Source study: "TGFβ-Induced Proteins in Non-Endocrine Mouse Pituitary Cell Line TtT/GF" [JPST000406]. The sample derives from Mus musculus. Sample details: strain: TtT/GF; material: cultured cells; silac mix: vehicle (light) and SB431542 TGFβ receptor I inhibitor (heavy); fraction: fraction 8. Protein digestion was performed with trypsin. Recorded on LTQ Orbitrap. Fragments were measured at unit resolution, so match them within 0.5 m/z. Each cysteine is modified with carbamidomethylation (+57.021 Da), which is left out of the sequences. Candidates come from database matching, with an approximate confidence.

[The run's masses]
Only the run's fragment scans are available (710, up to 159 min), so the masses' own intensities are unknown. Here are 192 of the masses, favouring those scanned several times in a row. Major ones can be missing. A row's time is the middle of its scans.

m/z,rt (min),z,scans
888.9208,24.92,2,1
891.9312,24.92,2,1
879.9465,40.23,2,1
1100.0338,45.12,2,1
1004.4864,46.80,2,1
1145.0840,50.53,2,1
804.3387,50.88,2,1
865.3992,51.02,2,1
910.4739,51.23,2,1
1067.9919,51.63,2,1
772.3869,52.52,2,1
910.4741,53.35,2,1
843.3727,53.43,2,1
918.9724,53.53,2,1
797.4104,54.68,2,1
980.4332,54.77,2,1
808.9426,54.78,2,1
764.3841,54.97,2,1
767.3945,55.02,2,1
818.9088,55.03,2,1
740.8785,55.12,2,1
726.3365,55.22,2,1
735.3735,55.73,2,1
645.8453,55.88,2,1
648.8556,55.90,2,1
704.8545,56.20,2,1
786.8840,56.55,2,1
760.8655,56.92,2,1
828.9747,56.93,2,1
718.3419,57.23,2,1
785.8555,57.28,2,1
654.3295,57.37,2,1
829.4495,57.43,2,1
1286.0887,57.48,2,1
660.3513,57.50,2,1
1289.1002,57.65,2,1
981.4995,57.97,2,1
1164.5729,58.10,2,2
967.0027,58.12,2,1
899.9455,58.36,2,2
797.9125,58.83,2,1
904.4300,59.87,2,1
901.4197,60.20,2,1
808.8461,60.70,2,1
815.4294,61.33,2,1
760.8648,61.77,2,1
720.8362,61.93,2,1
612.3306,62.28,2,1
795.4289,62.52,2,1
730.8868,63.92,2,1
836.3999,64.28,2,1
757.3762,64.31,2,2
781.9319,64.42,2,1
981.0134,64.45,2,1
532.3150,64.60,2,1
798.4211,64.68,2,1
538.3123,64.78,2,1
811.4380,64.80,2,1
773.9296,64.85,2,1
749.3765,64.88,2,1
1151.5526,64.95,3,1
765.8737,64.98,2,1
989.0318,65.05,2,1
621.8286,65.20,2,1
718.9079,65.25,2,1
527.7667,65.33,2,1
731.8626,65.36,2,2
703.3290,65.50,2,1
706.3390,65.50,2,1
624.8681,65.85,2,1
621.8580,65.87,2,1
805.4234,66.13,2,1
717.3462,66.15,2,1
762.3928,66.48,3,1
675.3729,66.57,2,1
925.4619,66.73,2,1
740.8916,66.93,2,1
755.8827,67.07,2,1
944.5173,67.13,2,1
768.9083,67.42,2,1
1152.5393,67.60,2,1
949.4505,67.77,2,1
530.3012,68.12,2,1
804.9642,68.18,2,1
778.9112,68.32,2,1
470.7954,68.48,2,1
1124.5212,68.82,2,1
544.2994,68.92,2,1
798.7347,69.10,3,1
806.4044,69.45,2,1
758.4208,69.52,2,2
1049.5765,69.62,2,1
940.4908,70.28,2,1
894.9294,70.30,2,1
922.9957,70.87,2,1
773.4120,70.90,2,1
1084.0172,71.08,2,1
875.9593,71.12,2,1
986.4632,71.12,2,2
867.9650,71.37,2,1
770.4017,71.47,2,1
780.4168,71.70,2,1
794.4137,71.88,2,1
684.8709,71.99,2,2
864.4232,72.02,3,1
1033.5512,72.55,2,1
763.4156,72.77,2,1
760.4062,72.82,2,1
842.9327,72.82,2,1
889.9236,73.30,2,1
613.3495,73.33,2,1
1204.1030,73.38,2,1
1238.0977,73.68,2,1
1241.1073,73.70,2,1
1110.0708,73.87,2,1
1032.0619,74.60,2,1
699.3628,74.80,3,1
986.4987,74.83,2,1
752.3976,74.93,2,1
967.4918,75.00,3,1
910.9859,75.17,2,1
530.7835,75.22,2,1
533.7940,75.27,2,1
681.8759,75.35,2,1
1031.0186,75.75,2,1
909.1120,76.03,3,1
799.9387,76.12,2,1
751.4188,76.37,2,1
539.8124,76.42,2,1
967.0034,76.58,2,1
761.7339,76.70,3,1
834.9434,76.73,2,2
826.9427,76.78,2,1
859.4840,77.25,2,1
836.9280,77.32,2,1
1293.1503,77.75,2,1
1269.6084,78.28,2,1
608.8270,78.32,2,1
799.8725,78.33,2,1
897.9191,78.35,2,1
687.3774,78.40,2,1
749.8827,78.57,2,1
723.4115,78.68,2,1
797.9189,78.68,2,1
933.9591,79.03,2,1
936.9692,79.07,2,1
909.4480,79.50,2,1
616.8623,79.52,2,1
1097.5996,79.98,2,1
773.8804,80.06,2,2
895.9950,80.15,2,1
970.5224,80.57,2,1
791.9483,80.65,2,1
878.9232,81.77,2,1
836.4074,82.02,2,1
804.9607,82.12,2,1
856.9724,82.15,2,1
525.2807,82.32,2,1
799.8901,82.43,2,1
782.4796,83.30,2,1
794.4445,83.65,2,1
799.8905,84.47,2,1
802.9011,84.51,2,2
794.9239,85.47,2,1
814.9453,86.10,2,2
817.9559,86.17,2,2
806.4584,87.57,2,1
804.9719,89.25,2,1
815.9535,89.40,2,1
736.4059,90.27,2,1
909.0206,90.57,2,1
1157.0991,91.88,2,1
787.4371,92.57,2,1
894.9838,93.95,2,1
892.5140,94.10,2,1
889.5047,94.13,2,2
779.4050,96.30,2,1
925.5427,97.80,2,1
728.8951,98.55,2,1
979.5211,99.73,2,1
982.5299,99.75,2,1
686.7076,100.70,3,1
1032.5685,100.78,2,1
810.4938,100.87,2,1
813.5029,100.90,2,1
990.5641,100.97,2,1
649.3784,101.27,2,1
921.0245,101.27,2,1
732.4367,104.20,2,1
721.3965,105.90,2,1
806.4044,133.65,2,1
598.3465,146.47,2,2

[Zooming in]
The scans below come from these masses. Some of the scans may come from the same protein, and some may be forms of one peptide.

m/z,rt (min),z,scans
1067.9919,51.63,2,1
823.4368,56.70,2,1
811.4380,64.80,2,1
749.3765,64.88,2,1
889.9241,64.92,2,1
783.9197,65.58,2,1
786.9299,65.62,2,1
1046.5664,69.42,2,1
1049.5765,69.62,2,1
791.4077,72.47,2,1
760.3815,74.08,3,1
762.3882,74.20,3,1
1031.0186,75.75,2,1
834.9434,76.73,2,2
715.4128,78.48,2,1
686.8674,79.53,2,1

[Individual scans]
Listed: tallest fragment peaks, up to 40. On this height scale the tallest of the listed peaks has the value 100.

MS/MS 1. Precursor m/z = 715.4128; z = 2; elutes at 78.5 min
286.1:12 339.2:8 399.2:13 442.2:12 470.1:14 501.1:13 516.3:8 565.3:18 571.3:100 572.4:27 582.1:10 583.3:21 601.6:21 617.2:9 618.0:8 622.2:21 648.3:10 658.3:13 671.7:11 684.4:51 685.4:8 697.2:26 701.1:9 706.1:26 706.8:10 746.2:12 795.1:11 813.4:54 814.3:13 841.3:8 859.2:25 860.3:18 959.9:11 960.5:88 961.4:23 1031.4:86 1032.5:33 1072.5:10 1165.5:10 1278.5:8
Sequence: DLGLAFEIPAHIK(+6.02)
Match confidence: 99%
Other contenders: n/a
From: ATP-dependent RNA helicase DDX1 (Ddx1, Q91VR5)
Ion assignments:
b3	286.1
b4	399.2
a5	442.2
b5	470.1
y9^2+	516.3
y5	571.3
y5 M+1	572.4
y11^2+	601.6
b6	617.2
y12^2+	658.3
y6	684.4
y6 M+1	685.4
b7	746.2
y7	813.4
y7 M+1	814.3
b8-H2O	841.3
y8	960.5
y8 M+1	961.4
y9	1031.4
y9 M+1	1032.5

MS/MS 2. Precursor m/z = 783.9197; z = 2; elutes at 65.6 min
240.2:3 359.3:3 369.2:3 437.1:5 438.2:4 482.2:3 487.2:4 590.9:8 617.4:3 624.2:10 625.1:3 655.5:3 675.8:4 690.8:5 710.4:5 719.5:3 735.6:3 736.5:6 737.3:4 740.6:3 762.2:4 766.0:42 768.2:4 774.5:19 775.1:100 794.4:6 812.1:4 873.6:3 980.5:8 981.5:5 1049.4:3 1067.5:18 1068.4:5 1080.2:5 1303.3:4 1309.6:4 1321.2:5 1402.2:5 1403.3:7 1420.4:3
Sequence: EQELSWGLHQIVK
Match confidence: 99%
Other contenders: n/a
From: N-terminal kinase-like protein (Scyl1, Q9EQC5)
Ion assignments:
y3	359.3
b4-H2O	482.2
y4	487.2
y10^2+	590.9
y5	624.2
y5 M+1	625.1
y11^2+	655.5
parent-H2O^2+	775.1
y7	794.4
y8	980.5
y8 M+1	981.5
y9	1067.5
y9 M+1	1068.4
y11	1309.6

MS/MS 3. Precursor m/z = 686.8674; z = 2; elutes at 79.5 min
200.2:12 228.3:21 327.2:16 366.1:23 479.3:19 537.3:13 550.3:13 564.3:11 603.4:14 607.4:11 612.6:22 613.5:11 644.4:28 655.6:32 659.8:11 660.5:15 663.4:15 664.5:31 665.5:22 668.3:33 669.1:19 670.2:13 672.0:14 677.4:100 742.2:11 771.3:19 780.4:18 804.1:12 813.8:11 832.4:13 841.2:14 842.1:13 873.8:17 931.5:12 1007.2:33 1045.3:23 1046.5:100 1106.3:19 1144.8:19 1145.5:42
Sequence: NLVDSYMAIVNK(+6.02)
Match confidence: 99%
Other contenders: n/a
From: Dynamin-1 (Dnm1, P39053)
Ion assignments:
a2	200.2
b2	228.3
b3	327.2
y3	366.1
y4	479.3
y5	550.3
parent-H2O^2+	677.4
y8	931.5
b9	1007.2
y9	1046.5
y10	1145.5

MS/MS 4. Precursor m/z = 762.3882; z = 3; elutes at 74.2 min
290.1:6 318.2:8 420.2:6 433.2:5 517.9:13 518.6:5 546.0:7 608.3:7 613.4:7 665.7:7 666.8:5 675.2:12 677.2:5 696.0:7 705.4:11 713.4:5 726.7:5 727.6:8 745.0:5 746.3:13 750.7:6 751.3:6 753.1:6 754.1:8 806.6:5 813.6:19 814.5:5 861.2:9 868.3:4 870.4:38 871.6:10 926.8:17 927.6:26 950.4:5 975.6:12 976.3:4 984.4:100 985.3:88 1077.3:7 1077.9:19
Sequence: MWDLNSNQAIQIAQHDAPVK(+6.02)
Match confidence: 99%
Other contenders: n/a
From: mRNA export factor (Rae1, Q8C570)
Ion assignments:
a2	290.1
b2	318.2
y4	420.2
b3	433.2
b4	546.0
y11^2+	613.4
y15^2+	813.6
b7	861.2
y16^2+	870.4
y17^2+	926.8
y18-H2O^2+	975.6
y9	984.4
y19^2+	1077.9

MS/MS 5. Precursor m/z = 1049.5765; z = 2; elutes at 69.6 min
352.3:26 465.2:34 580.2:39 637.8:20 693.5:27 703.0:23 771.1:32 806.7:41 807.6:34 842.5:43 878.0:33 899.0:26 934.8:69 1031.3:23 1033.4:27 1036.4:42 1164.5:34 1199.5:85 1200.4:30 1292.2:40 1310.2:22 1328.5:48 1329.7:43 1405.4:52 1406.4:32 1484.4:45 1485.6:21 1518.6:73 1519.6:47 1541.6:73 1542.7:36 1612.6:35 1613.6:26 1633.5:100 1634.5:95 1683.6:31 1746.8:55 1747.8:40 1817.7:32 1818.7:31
Sequence: MVLAAAGGVEHQQLLDLAQK(+6.02)
Match confidence: 99%
Other contenders: n/a
From: Cytochrome b-c1 complex subunit 1, mitochondrial (Uqcrc1, Q9CZ13)
Ion assignments:
y3	352.3
y4	465.2
y5	580.2
b13-H2O^2+	637.8
y6	693.5
b14^2+	703.0
y14^2+	771.1
y15^2+	806.7
y16^2+	842.5
y17^2+	878.0
b10	899.0
b11	1036.4
b12	1164.5
y10	1199.5
y10 M+1	1200.4
b13	1292.2
y11	1328.5
y11 M+1	1329.7
b14	1405.4
b14 M+1	1406.4
y13	1484.4
y13 M+1	1485.6
b15	1518.6
b15 M+1	1519.6
y14	1541.6
y14 M+1	1542.7
y15	1612.6
y15 M+1	1613.6
b16	1633.5
b16 M+1	1634.5
y16	1683.6
b17	1746.8
b17 M+1	1747.8
b18	1817.7
b18 M+1	1818.7

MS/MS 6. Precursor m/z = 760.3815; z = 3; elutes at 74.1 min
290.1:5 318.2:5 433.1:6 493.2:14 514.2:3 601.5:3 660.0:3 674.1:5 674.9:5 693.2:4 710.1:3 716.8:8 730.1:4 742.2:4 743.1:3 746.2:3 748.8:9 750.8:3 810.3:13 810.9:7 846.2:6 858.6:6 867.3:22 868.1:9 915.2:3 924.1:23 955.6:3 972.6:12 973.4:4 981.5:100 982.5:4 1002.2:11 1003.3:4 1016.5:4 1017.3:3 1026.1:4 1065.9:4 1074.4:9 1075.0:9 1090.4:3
Relative to scan 4, this peptide measures about 6.02 Da lighter. Shared peaks include that scan's b2 and b3. Shifted by that mass, divided by the ion's charge: scan 4's y15^2+ to 810.3, y17^2+ to 924.1.
Sequence: MWDLNSNQAIQIAQHDAPVK
Match confidence: 90%
Other contenders: n/a
From: mRNA export factor (Rae1, Q8C570)
Ion assignments:
a2	290.1
b2	318.2
b3	433.1
y13^2+	710.1
y19^3+	716.8
y15^2+	810.3
y17^2+	924.1
y18-H2O^2+	972.6
y18^2+	981.5
y19^2+	1074.4

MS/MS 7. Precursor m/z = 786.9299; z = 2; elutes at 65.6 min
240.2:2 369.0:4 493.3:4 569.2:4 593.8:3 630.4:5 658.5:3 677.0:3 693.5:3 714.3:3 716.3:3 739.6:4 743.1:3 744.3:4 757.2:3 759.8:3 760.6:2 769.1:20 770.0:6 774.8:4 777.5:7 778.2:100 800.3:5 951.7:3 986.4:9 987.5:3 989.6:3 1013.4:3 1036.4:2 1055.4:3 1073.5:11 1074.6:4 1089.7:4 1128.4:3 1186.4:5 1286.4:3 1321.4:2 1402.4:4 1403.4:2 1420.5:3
Against scan 2, this peptide measures about 6.02 Da heavier. Shifted by that mass: scan 2's y4 to 493.3, y5 to 630.4, y7 to 800.3, y8 to 986.4, y9 to 1073.5.
Sequence: EQELSWGLHQIVK(+6.02)
Match confidence: 99%
Other contenders: n/a
From: N-terminal kinase-like protein (Scyl1, Q9EQC5)
Ion assignments:
b3-H2O	369.0
y4	493.3
b5-H2O	569.2
y10^2+	593.8
y5	630.4
y11^2+	658.5
parent-H2O^2+	778.2
y7	800.3
y8	986.4
y8 M+1	987.5
y9-H2O	1055.4
y9	1073.5
y9 M+1	1074.6
b11	1321.4
b12-H2O	1402.4
b12	1420.5

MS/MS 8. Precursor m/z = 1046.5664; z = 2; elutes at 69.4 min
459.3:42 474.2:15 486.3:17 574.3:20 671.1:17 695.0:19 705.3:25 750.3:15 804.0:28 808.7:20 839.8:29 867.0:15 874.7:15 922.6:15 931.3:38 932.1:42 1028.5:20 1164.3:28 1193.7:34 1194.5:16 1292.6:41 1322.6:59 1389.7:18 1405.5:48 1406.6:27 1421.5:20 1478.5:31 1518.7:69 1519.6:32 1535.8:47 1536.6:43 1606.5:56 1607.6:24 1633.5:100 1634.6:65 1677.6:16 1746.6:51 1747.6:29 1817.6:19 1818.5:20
Against scan 5, the neutral mass is about 6.02 Da lighter. The peaks in common include that scan's b12, b13, b14, b15, b16, b17 and b18. Shifted by that mass: scan 5's y4 to 459.3, y5 to 574.3, y10 to 1193.7, y11 to 1322.6, y13 to 1478.5.
Sequence: MVLAAAGGVEHQQLLDLAQK
Match confidence: 99%
Other contenders: n/a
From: Cytochrome b-c1 complex subunit 1, mitochondrial (Uqcrc1, Q9CZ13)
Ion assignments:
y4	459.3
b5	486.3
y5	574.3
b8	671.1
y15^2+	804.0
y16^2+	839.8
y17^2+	874.7
y18-H2O^2+	922.6
y18^2+	931.3
b12	1164.3
y10	1193.7
y10 M+1	1194.5
b13	1292.6
y11	1322.6
b14	1405.5
b14 M+1	1406.6
y12	1421.5
y13	1478.5
b15	1518.7
b15 M+1	1519.6
y14	1535.8
y14 M+1	1536.6
y15	1606.5
y15 M+1	1607.6
b16	1633.5
b16 M+1	1634.6
y16	1677.6
b17	1746.6
b17 M+1	1747.6
b18	1817.6
b18 M+1	1818.5

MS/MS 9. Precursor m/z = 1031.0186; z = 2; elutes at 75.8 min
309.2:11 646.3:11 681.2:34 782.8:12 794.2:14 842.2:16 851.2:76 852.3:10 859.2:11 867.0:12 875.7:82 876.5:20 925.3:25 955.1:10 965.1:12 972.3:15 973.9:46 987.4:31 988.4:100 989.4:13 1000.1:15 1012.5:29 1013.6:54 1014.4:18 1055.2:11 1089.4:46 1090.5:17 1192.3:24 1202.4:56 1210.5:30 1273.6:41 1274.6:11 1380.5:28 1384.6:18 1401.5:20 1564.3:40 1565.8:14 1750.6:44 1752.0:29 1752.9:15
Sequence: NPVWYQALTHGLNEEQR(+6.02)
Match confidence: 99%
Other contenders: n/a
From: Importin-7 (Ipo7, Q9EPL8)
Ion assignments:
y2	309.2
y5	681.2
y13^2+	782.8
y6	794.2
b7-NH3	842.2
y7	851.2
y7 M+1	852.3
b7	859.2
y14-H2O^2+	867.0
y14^2+	875.7
y15^2+	925.3
y16-H2O^2+	965.1
b8	972.3
y16^2+	973.9
y8	988.4
y8 M+1	989.4
y9	1089.4
y9 M+1	1090.5
b10-H2O	1192.3
y10	1202.4
b10	1210.5
y11	1273.6
y11 M+1	1274.6
b12	1380.5
y12-NH3	1384.6
y12	1401.5
y13	1564.3
y14	1750.6

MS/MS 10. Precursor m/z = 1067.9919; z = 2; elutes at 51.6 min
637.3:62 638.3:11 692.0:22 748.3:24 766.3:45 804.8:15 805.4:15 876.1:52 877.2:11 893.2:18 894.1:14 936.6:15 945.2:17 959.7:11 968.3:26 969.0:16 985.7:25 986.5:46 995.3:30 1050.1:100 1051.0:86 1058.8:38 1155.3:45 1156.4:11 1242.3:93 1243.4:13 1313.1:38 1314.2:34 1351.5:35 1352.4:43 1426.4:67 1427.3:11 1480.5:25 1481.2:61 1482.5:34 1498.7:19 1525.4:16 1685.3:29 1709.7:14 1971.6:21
Sequence: QAHLCVLASNCDEPMYVK
Match confidence: 99%
Other contenders: n/a
From: Small ribosomal subunit protein eS12 (Rps12, P63323)
Ion assignments:
y5	637.3
y5 M+1	638.3
b6-NH3	692.0
y6-H2O	748.3
y6	766.3
b7-NH3	805.4
b8	893.2
b16^2+	945.2
y16^2+	968.3
parent-H2O^2+	1058.8
y9	1155.3
y9 M+1	1156.4
y10	1242.3
y10 M+1	1243.4
y11	1313.1
y11 M+1	1314.2
b12-H2O	1351.5
b12-NH3	1352.4
y12	1426.4
y12 M+1	1427.3
b13-H2O	1480.5
y13	1525.4
y14	1685.3
b15-NH3	1709.7
b17-NH3	1971.6

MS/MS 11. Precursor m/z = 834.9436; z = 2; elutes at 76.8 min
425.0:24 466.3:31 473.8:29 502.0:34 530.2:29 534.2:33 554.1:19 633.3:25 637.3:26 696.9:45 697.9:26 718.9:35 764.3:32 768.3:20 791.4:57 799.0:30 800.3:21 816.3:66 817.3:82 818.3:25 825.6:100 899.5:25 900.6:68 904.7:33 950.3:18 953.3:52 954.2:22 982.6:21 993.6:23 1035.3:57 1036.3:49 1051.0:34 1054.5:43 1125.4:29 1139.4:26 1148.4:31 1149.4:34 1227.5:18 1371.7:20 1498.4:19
Sequence: LALDMATNAACASLLK(+6.02)
Match confidence: 90%
Other contenders: n/a
From: Osteoclast-stimulating factor 1 (Ostf1, Q62422)
Ion assignments:
y4	466.3
y11-H2O^2+	554.1
y7	768.3
parent-H2O^2+	825.6
y9	953.3
y10	1054.5
y11	1125.4
y13	1371.7
b15-H2O	1498.4

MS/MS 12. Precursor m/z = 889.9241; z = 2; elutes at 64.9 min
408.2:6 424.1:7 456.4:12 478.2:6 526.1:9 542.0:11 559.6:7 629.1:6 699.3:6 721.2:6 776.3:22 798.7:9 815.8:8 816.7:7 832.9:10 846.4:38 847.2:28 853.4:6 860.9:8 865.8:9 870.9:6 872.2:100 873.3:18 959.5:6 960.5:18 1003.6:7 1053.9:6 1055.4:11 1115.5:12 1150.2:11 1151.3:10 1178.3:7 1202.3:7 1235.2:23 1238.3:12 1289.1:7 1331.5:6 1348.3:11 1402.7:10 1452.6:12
Sequence: SGQSALCDALFSSQSSK(+6.02)
Match confidence: 99%
Other contenders: n/a
From: E3 SUMO-protein ligase RanBP2 (Ranbp2, Q9ERU9)
Ion assignments:
b6-H2O	526.1
y5	542.0
y6	629.1
y7	776.3
y16^2+	846.4
b9-H2O or y8-NH3	872.2
y9	960.5
b11	1150.2
b11 M+1	1151.3
y11	1235.2
y12-NH3	1331.5
y12	1348.3
b14	1452.6

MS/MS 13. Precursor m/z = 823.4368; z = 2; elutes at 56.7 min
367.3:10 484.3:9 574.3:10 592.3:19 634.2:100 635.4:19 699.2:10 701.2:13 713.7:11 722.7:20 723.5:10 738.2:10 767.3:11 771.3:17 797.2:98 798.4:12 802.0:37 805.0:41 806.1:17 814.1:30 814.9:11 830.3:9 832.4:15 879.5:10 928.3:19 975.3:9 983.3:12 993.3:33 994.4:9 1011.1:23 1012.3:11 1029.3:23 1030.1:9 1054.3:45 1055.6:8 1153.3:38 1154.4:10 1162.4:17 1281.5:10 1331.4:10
Sequence: GLGHQVATDALVAMEK(+6.02)
Match confidence: 75%
Other contenders: n/a
From: RNA-splicing ligase RtcB homolog (Rtcb, Q99LF4), if the peptide is right
Ion assignments:
b6	592.3
y14^2+ or b15-H2O^2+	738.2
y7	767.3
parent-H2O^2+	814.1
y9	983.3
y10	1054.3
y11	1153.3
y11 M+1	1154.4
b12	1162.4
y12	1281.5

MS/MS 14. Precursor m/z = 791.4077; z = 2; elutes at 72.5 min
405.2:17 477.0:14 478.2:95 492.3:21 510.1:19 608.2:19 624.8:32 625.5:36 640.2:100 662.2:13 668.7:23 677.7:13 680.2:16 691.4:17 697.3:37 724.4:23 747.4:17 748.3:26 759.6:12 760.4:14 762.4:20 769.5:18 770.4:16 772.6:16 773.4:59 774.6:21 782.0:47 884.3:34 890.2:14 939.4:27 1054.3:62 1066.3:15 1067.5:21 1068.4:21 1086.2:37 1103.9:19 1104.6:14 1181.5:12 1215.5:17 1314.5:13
Sequence: STGGPGAGLCVFPLDK(+6.02)
Match confidence: 99%
Other contenders: n/a
From: Plexin-B2 (Plxnb2, B2RXS4)
Ion assignments:
y4	478.2
b7-H2O	510.1
y5-NH3	608.2
y5	625.5
y12^2+	640.2
y13^2+	668.7
b9-H2O	680.2
y14^2+	697.3
y6	724.4
parent-H2O^2+	782.0
y7	884.3
b11-H2O	939.4
y9	1054.3
b12	1104.6
b14	1314.5

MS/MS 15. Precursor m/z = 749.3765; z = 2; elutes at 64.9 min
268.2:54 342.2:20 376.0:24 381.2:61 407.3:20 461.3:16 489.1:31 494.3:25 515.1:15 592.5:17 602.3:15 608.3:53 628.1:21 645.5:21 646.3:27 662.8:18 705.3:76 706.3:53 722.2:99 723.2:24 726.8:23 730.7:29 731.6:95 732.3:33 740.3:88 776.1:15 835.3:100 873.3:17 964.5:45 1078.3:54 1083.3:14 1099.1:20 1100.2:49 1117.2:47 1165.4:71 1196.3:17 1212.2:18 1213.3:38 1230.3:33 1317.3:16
Sequence: SGGMSNELNNIISR(+6.02)
Match confidence: 99%
Other contenders: n/a
From: ATP-citrate synthase (Acly, Q91V92)
Ion assignments:
y2	268.2
y3	381.2
y4	494.3
y5	608.3
b7	662.8
y6	722.2
y6 M+1	723.2
parent-H2O^2+	740.3
b8	776.1
y7	835.3
b9-NH3	873.3
y8	964.5
y9	1078.3
b11	1117.2
y10	1165.4
b12-H2O	1212.2
b12	1230.3
b13	1317.3

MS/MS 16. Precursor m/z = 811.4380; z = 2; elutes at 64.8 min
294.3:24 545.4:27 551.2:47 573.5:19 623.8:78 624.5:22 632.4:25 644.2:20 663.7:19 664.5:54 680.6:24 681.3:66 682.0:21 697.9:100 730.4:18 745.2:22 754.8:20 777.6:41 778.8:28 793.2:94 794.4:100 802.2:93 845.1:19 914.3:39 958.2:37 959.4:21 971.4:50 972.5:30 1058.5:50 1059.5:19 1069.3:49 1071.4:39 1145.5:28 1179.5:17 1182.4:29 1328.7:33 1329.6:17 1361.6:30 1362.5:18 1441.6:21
Sequence: IFDTSSGHLIQELR(+6.02)
Match confidence: 99%
Other contenders: n/a
From: WD repeat domain phosphoinositide-interacting protein 3 (Wdr45b, Q9CR39)
Ion assignments:
y2	294.3
y4	551.2
y10^2+	573.5
y11^2+	623.8
y5	664.5
y12^2+	681.3
y13^2+	754.8
y6	777.6
parent-H2O^2+	802.2
b8	845.1
y7	914.3
b9	958.2
y8	971.4
y8 M+1	972.5
y9	1058.5
y9 M+1	1059.5
b10	1071.4
y10	1145.5
b11-NH3	1182.4
b12	1328.7
b12 M+1	1329.6
y12	1361.6
y12 M+1	1362.5
b13	1441.6

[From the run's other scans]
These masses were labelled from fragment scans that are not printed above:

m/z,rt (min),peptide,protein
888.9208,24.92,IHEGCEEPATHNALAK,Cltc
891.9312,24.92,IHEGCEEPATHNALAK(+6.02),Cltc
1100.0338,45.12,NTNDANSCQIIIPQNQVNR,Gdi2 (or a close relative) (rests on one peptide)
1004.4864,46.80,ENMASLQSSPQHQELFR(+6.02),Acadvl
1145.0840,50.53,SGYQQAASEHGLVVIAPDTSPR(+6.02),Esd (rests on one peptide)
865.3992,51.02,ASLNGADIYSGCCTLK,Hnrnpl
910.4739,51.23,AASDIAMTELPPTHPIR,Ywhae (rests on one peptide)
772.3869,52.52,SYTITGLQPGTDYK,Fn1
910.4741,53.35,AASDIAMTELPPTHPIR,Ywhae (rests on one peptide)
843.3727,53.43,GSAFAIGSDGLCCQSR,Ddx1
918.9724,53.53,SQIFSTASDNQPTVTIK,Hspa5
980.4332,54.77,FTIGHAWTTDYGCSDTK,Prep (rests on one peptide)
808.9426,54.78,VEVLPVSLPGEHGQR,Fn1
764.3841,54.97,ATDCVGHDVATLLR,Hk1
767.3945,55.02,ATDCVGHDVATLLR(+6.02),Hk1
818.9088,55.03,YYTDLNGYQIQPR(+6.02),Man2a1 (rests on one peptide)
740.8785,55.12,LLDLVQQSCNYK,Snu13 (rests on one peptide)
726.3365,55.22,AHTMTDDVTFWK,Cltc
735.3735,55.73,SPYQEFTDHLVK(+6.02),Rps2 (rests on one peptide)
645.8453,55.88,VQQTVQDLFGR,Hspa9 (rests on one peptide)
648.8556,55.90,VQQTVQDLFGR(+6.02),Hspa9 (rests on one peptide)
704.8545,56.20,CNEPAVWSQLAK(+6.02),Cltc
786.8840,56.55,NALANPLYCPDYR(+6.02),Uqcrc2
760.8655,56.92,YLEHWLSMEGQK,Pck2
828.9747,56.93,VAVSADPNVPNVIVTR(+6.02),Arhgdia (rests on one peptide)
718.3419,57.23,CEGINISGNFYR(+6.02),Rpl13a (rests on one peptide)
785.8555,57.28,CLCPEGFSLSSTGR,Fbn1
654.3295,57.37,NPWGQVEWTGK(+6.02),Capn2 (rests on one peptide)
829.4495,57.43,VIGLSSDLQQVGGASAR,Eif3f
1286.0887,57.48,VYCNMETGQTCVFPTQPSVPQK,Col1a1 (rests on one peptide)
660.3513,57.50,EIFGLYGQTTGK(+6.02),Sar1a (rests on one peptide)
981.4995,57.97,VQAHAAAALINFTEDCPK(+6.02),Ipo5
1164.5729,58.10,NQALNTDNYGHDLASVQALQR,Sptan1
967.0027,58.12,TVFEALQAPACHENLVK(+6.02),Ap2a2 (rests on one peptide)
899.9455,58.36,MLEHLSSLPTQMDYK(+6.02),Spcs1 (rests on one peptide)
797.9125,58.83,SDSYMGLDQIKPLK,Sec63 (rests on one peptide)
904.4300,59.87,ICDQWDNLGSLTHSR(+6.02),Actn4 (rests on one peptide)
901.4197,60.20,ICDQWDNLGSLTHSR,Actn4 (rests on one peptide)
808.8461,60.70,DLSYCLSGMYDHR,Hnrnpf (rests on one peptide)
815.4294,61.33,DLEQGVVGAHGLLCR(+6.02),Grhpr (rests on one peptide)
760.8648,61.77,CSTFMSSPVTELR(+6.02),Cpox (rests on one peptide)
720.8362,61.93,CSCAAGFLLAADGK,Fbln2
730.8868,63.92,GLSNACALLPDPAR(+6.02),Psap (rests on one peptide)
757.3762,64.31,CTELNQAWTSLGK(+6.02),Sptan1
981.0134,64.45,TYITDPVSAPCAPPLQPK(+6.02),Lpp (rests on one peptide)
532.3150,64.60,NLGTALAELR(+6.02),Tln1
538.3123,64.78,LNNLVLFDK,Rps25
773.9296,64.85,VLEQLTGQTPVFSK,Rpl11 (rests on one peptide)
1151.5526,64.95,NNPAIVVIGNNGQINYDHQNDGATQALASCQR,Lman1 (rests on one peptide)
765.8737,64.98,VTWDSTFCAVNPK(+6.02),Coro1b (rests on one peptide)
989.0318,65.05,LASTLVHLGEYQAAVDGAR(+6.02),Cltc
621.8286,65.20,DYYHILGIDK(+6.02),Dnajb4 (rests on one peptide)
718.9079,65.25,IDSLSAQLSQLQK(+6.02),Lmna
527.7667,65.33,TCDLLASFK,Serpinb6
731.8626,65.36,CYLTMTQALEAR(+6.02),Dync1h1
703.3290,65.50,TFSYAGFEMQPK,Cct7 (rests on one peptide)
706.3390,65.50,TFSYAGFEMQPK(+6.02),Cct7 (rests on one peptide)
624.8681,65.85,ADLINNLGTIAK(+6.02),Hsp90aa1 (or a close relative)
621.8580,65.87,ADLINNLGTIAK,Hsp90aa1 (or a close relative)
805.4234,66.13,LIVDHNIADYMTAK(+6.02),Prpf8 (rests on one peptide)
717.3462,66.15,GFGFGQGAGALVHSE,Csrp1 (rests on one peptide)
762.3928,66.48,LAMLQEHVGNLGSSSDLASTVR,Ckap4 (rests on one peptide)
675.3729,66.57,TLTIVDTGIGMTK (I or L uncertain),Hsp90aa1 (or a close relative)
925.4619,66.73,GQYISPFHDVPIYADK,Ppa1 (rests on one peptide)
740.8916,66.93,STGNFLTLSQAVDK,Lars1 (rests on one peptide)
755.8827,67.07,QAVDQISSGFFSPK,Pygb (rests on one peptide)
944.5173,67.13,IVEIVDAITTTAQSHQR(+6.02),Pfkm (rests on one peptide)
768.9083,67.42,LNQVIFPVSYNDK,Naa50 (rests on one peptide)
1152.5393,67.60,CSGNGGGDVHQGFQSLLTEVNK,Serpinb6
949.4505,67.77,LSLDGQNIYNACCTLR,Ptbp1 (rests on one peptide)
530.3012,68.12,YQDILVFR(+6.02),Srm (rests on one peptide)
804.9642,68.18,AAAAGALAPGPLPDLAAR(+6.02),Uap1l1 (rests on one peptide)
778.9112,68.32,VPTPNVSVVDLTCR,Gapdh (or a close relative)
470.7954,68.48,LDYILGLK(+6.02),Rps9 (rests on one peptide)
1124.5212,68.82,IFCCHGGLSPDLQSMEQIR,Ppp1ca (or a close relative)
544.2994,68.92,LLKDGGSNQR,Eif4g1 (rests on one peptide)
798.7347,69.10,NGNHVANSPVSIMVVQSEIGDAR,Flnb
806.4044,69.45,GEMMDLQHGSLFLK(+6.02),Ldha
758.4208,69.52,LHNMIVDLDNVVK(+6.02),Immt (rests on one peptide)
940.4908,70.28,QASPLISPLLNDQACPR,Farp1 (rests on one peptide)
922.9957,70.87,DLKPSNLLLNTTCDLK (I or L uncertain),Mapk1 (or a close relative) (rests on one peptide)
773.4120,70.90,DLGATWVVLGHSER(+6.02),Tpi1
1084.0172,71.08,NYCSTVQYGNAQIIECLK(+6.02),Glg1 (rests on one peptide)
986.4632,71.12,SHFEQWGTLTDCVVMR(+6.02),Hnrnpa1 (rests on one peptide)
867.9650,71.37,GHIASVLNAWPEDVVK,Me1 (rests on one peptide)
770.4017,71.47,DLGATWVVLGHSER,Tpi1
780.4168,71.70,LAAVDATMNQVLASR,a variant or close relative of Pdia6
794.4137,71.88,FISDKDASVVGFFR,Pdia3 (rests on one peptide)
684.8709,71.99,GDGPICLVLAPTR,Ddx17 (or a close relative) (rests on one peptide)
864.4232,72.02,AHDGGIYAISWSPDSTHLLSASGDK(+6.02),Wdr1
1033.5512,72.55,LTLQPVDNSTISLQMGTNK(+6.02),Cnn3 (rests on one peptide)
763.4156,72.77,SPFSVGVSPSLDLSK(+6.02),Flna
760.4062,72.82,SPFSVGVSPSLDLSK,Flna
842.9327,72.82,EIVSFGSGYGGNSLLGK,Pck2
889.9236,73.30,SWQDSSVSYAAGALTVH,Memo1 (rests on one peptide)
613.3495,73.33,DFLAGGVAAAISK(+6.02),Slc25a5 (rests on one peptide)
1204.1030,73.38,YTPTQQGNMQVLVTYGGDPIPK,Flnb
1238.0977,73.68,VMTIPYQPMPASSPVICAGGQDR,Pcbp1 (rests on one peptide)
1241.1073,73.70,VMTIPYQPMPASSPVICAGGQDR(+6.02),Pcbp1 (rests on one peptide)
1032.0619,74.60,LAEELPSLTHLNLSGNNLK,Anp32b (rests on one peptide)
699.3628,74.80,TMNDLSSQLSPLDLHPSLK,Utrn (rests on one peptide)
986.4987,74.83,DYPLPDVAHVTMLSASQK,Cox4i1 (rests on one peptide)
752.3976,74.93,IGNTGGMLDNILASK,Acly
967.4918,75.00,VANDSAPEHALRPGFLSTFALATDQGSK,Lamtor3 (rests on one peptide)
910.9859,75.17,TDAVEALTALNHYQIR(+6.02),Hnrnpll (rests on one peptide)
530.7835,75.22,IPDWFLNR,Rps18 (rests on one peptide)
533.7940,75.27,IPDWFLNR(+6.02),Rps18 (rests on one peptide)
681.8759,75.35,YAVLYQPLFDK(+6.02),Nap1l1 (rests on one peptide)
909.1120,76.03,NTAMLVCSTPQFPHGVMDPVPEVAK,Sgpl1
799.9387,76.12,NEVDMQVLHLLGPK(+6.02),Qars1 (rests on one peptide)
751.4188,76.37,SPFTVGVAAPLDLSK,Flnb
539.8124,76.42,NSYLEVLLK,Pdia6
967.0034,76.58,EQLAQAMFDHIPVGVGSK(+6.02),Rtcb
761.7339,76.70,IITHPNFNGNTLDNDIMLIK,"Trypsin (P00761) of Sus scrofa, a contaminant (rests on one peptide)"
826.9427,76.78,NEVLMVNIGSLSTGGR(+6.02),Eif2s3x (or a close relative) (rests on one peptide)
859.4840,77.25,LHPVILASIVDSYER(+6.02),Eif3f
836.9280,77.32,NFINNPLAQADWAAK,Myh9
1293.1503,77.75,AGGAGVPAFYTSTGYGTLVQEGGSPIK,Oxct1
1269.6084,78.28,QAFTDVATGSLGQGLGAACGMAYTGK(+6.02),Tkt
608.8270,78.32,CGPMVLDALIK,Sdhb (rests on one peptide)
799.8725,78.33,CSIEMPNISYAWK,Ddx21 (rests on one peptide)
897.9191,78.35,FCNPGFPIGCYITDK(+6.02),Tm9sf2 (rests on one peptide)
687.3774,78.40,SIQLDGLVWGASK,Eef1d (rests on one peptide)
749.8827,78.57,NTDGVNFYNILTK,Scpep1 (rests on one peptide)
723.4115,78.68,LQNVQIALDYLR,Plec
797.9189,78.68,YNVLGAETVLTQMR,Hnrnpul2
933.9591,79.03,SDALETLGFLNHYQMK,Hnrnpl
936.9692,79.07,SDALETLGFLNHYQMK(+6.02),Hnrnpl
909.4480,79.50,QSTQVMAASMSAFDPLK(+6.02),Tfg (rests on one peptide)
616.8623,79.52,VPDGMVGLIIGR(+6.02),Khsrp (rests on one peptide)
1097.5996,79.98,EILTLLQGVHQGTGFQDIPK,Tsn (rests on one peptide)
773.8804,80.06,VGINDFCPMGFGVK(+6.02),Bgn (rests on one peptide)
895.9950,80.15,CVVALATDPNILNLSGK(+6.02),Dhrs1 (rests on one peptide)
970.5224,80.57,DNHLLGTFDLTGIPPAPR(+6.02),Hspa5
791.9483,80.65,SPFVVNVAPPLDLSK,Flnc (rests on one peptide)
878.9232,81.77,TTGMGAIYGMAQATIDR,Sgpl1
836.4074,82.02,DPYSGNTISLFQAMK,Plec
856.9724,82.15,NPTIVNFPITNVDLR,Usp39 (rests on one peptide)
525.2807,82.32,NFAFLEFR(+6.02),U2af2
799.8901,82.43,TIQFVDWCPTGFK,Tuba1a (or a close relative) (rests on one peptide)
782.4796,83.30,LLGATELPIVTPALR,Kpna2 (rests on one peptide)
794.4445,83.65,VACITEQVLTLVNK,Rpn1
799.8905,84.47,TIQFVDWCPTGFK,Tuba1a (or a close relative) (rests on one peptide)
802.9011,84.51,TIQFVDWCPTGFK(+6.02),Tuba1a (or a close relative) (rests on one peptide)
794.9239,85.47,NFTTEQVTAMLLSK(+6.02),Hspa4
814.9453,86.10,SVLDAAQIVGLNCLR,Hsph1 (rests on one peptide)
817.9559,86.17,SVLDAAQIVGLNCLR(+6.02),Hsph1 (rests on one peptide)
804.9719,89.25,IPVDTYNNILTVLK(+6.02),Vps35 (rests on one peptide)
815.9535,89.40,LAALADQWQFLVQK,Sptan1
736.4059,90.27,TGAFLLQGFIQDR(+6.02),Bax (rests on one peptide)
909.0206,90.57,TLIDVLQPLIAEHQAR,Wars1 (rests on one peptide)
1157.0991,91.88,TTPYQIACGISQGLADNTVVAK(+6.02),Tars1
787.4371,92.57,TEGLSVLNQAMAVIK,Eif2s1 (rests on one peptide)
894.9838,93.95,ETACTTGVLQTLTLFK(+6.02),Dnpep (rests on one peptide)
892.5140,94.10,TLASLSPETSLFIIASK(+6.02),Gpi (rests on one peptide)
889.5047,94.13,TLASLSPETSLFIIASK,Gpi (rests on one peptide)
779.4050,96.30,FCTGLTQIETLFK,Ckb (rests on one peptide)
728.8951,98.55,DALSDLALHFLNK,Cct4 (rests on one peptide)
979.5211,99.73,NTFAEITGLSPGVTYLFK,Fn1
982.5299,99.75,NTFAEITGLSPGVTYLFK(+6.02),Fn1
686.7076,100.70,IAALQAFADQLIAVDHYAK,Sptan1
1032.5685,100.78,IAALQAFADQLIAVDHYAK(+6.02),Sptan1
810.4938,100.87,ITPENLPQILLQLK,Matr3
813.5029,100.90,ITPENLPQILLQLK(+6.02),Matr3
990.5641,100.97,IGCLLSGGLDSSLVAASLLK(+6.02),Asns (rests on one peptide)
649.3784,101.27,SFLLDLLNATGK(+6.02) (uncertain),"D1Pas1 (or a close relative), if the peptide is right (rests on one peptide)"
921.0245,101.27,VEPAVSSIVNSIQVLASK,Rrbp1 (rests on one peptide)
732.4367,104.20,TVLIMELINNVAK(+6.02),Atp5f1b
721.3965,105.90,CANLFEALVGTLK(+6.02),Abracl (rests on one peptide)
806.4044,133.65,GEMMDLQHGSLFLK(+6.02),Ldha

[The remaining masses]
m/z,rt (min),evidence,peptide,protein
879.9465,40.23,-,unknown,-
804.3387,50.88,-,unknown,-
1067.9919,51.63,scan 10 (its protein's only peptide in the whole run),QAHLCVLASNCDEPMYVK,Rps12 (rests on one peptide)
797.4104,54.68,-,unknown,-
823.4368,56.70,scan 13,GLGHQVATDALVAMEK(+6.02) (uncertain),"Rtcb, if the peptide is right"
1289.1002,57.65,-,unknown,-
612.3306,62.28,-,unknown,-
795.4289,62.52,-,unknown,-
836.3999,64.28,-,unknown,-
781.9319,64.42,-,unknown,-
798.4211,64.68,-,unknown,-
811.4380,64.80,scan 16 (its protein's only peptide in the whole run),IFDTSSGHLIQELR(+6.02),Wdr45b (rests on one peptide)
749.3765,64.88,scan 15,SGGMSNELNNIISR(+6.02),Acly
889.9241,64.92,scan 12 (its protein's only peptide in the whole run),SGQSALCDALFSSQSSK(+6.02),Ranbp2 (rests on one peptide)
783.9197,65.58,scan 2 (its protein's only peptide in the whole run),EQELSWGLHQIVK,Scyl1 (rests on one peptide)
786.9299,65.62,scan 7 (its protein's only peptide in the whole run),EQELSWGLHQIVK(+6.02),Scyl1 (rests on one peptide)
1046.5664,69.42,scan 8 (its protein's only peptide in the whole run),MVLAAAGGVEHQQLLDLAQK,Uqcrc1 (rests on one peptide)
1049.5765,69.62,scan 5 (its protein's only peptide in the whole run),MVLAAAGGVEHQQLLDLAQK(+6.02),Uqcrc1 (rests on one peptide)
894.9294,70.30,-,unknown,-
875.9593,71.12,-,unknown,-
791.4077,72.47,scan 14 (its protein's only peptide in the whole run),STGGPGAGLCVFPLDK(+6.02),Plxnb2 (rests on one peptide)
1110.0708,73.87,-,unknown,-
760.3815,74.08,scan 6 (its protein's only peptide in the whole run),MWDLNSNQAIQIAQHDAPVK,Rae1 (rests on one peptide)
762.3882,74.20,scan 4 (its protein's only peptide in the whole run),MWDLNSNQAIQIAQHDAPVK(+6.02),Rae1 (rests on one peptide)
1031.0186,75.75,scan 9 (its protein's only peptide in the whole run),NPVWYQALTHGLNEEQR(+6.02),Ipo7 (rests on one peptide)
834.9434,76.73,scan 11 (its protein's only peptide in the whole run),LALDMATNAACASLLK(+6.02),Ostf1 (rests on one peptide)
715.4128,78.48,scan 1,DLGLAFEIPAHIK(+6.02),Ddx1
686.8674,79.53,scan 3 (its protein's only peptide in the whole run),NLVDSYMAIVNK(+6.02),Dnm1 (rests on one peptide)
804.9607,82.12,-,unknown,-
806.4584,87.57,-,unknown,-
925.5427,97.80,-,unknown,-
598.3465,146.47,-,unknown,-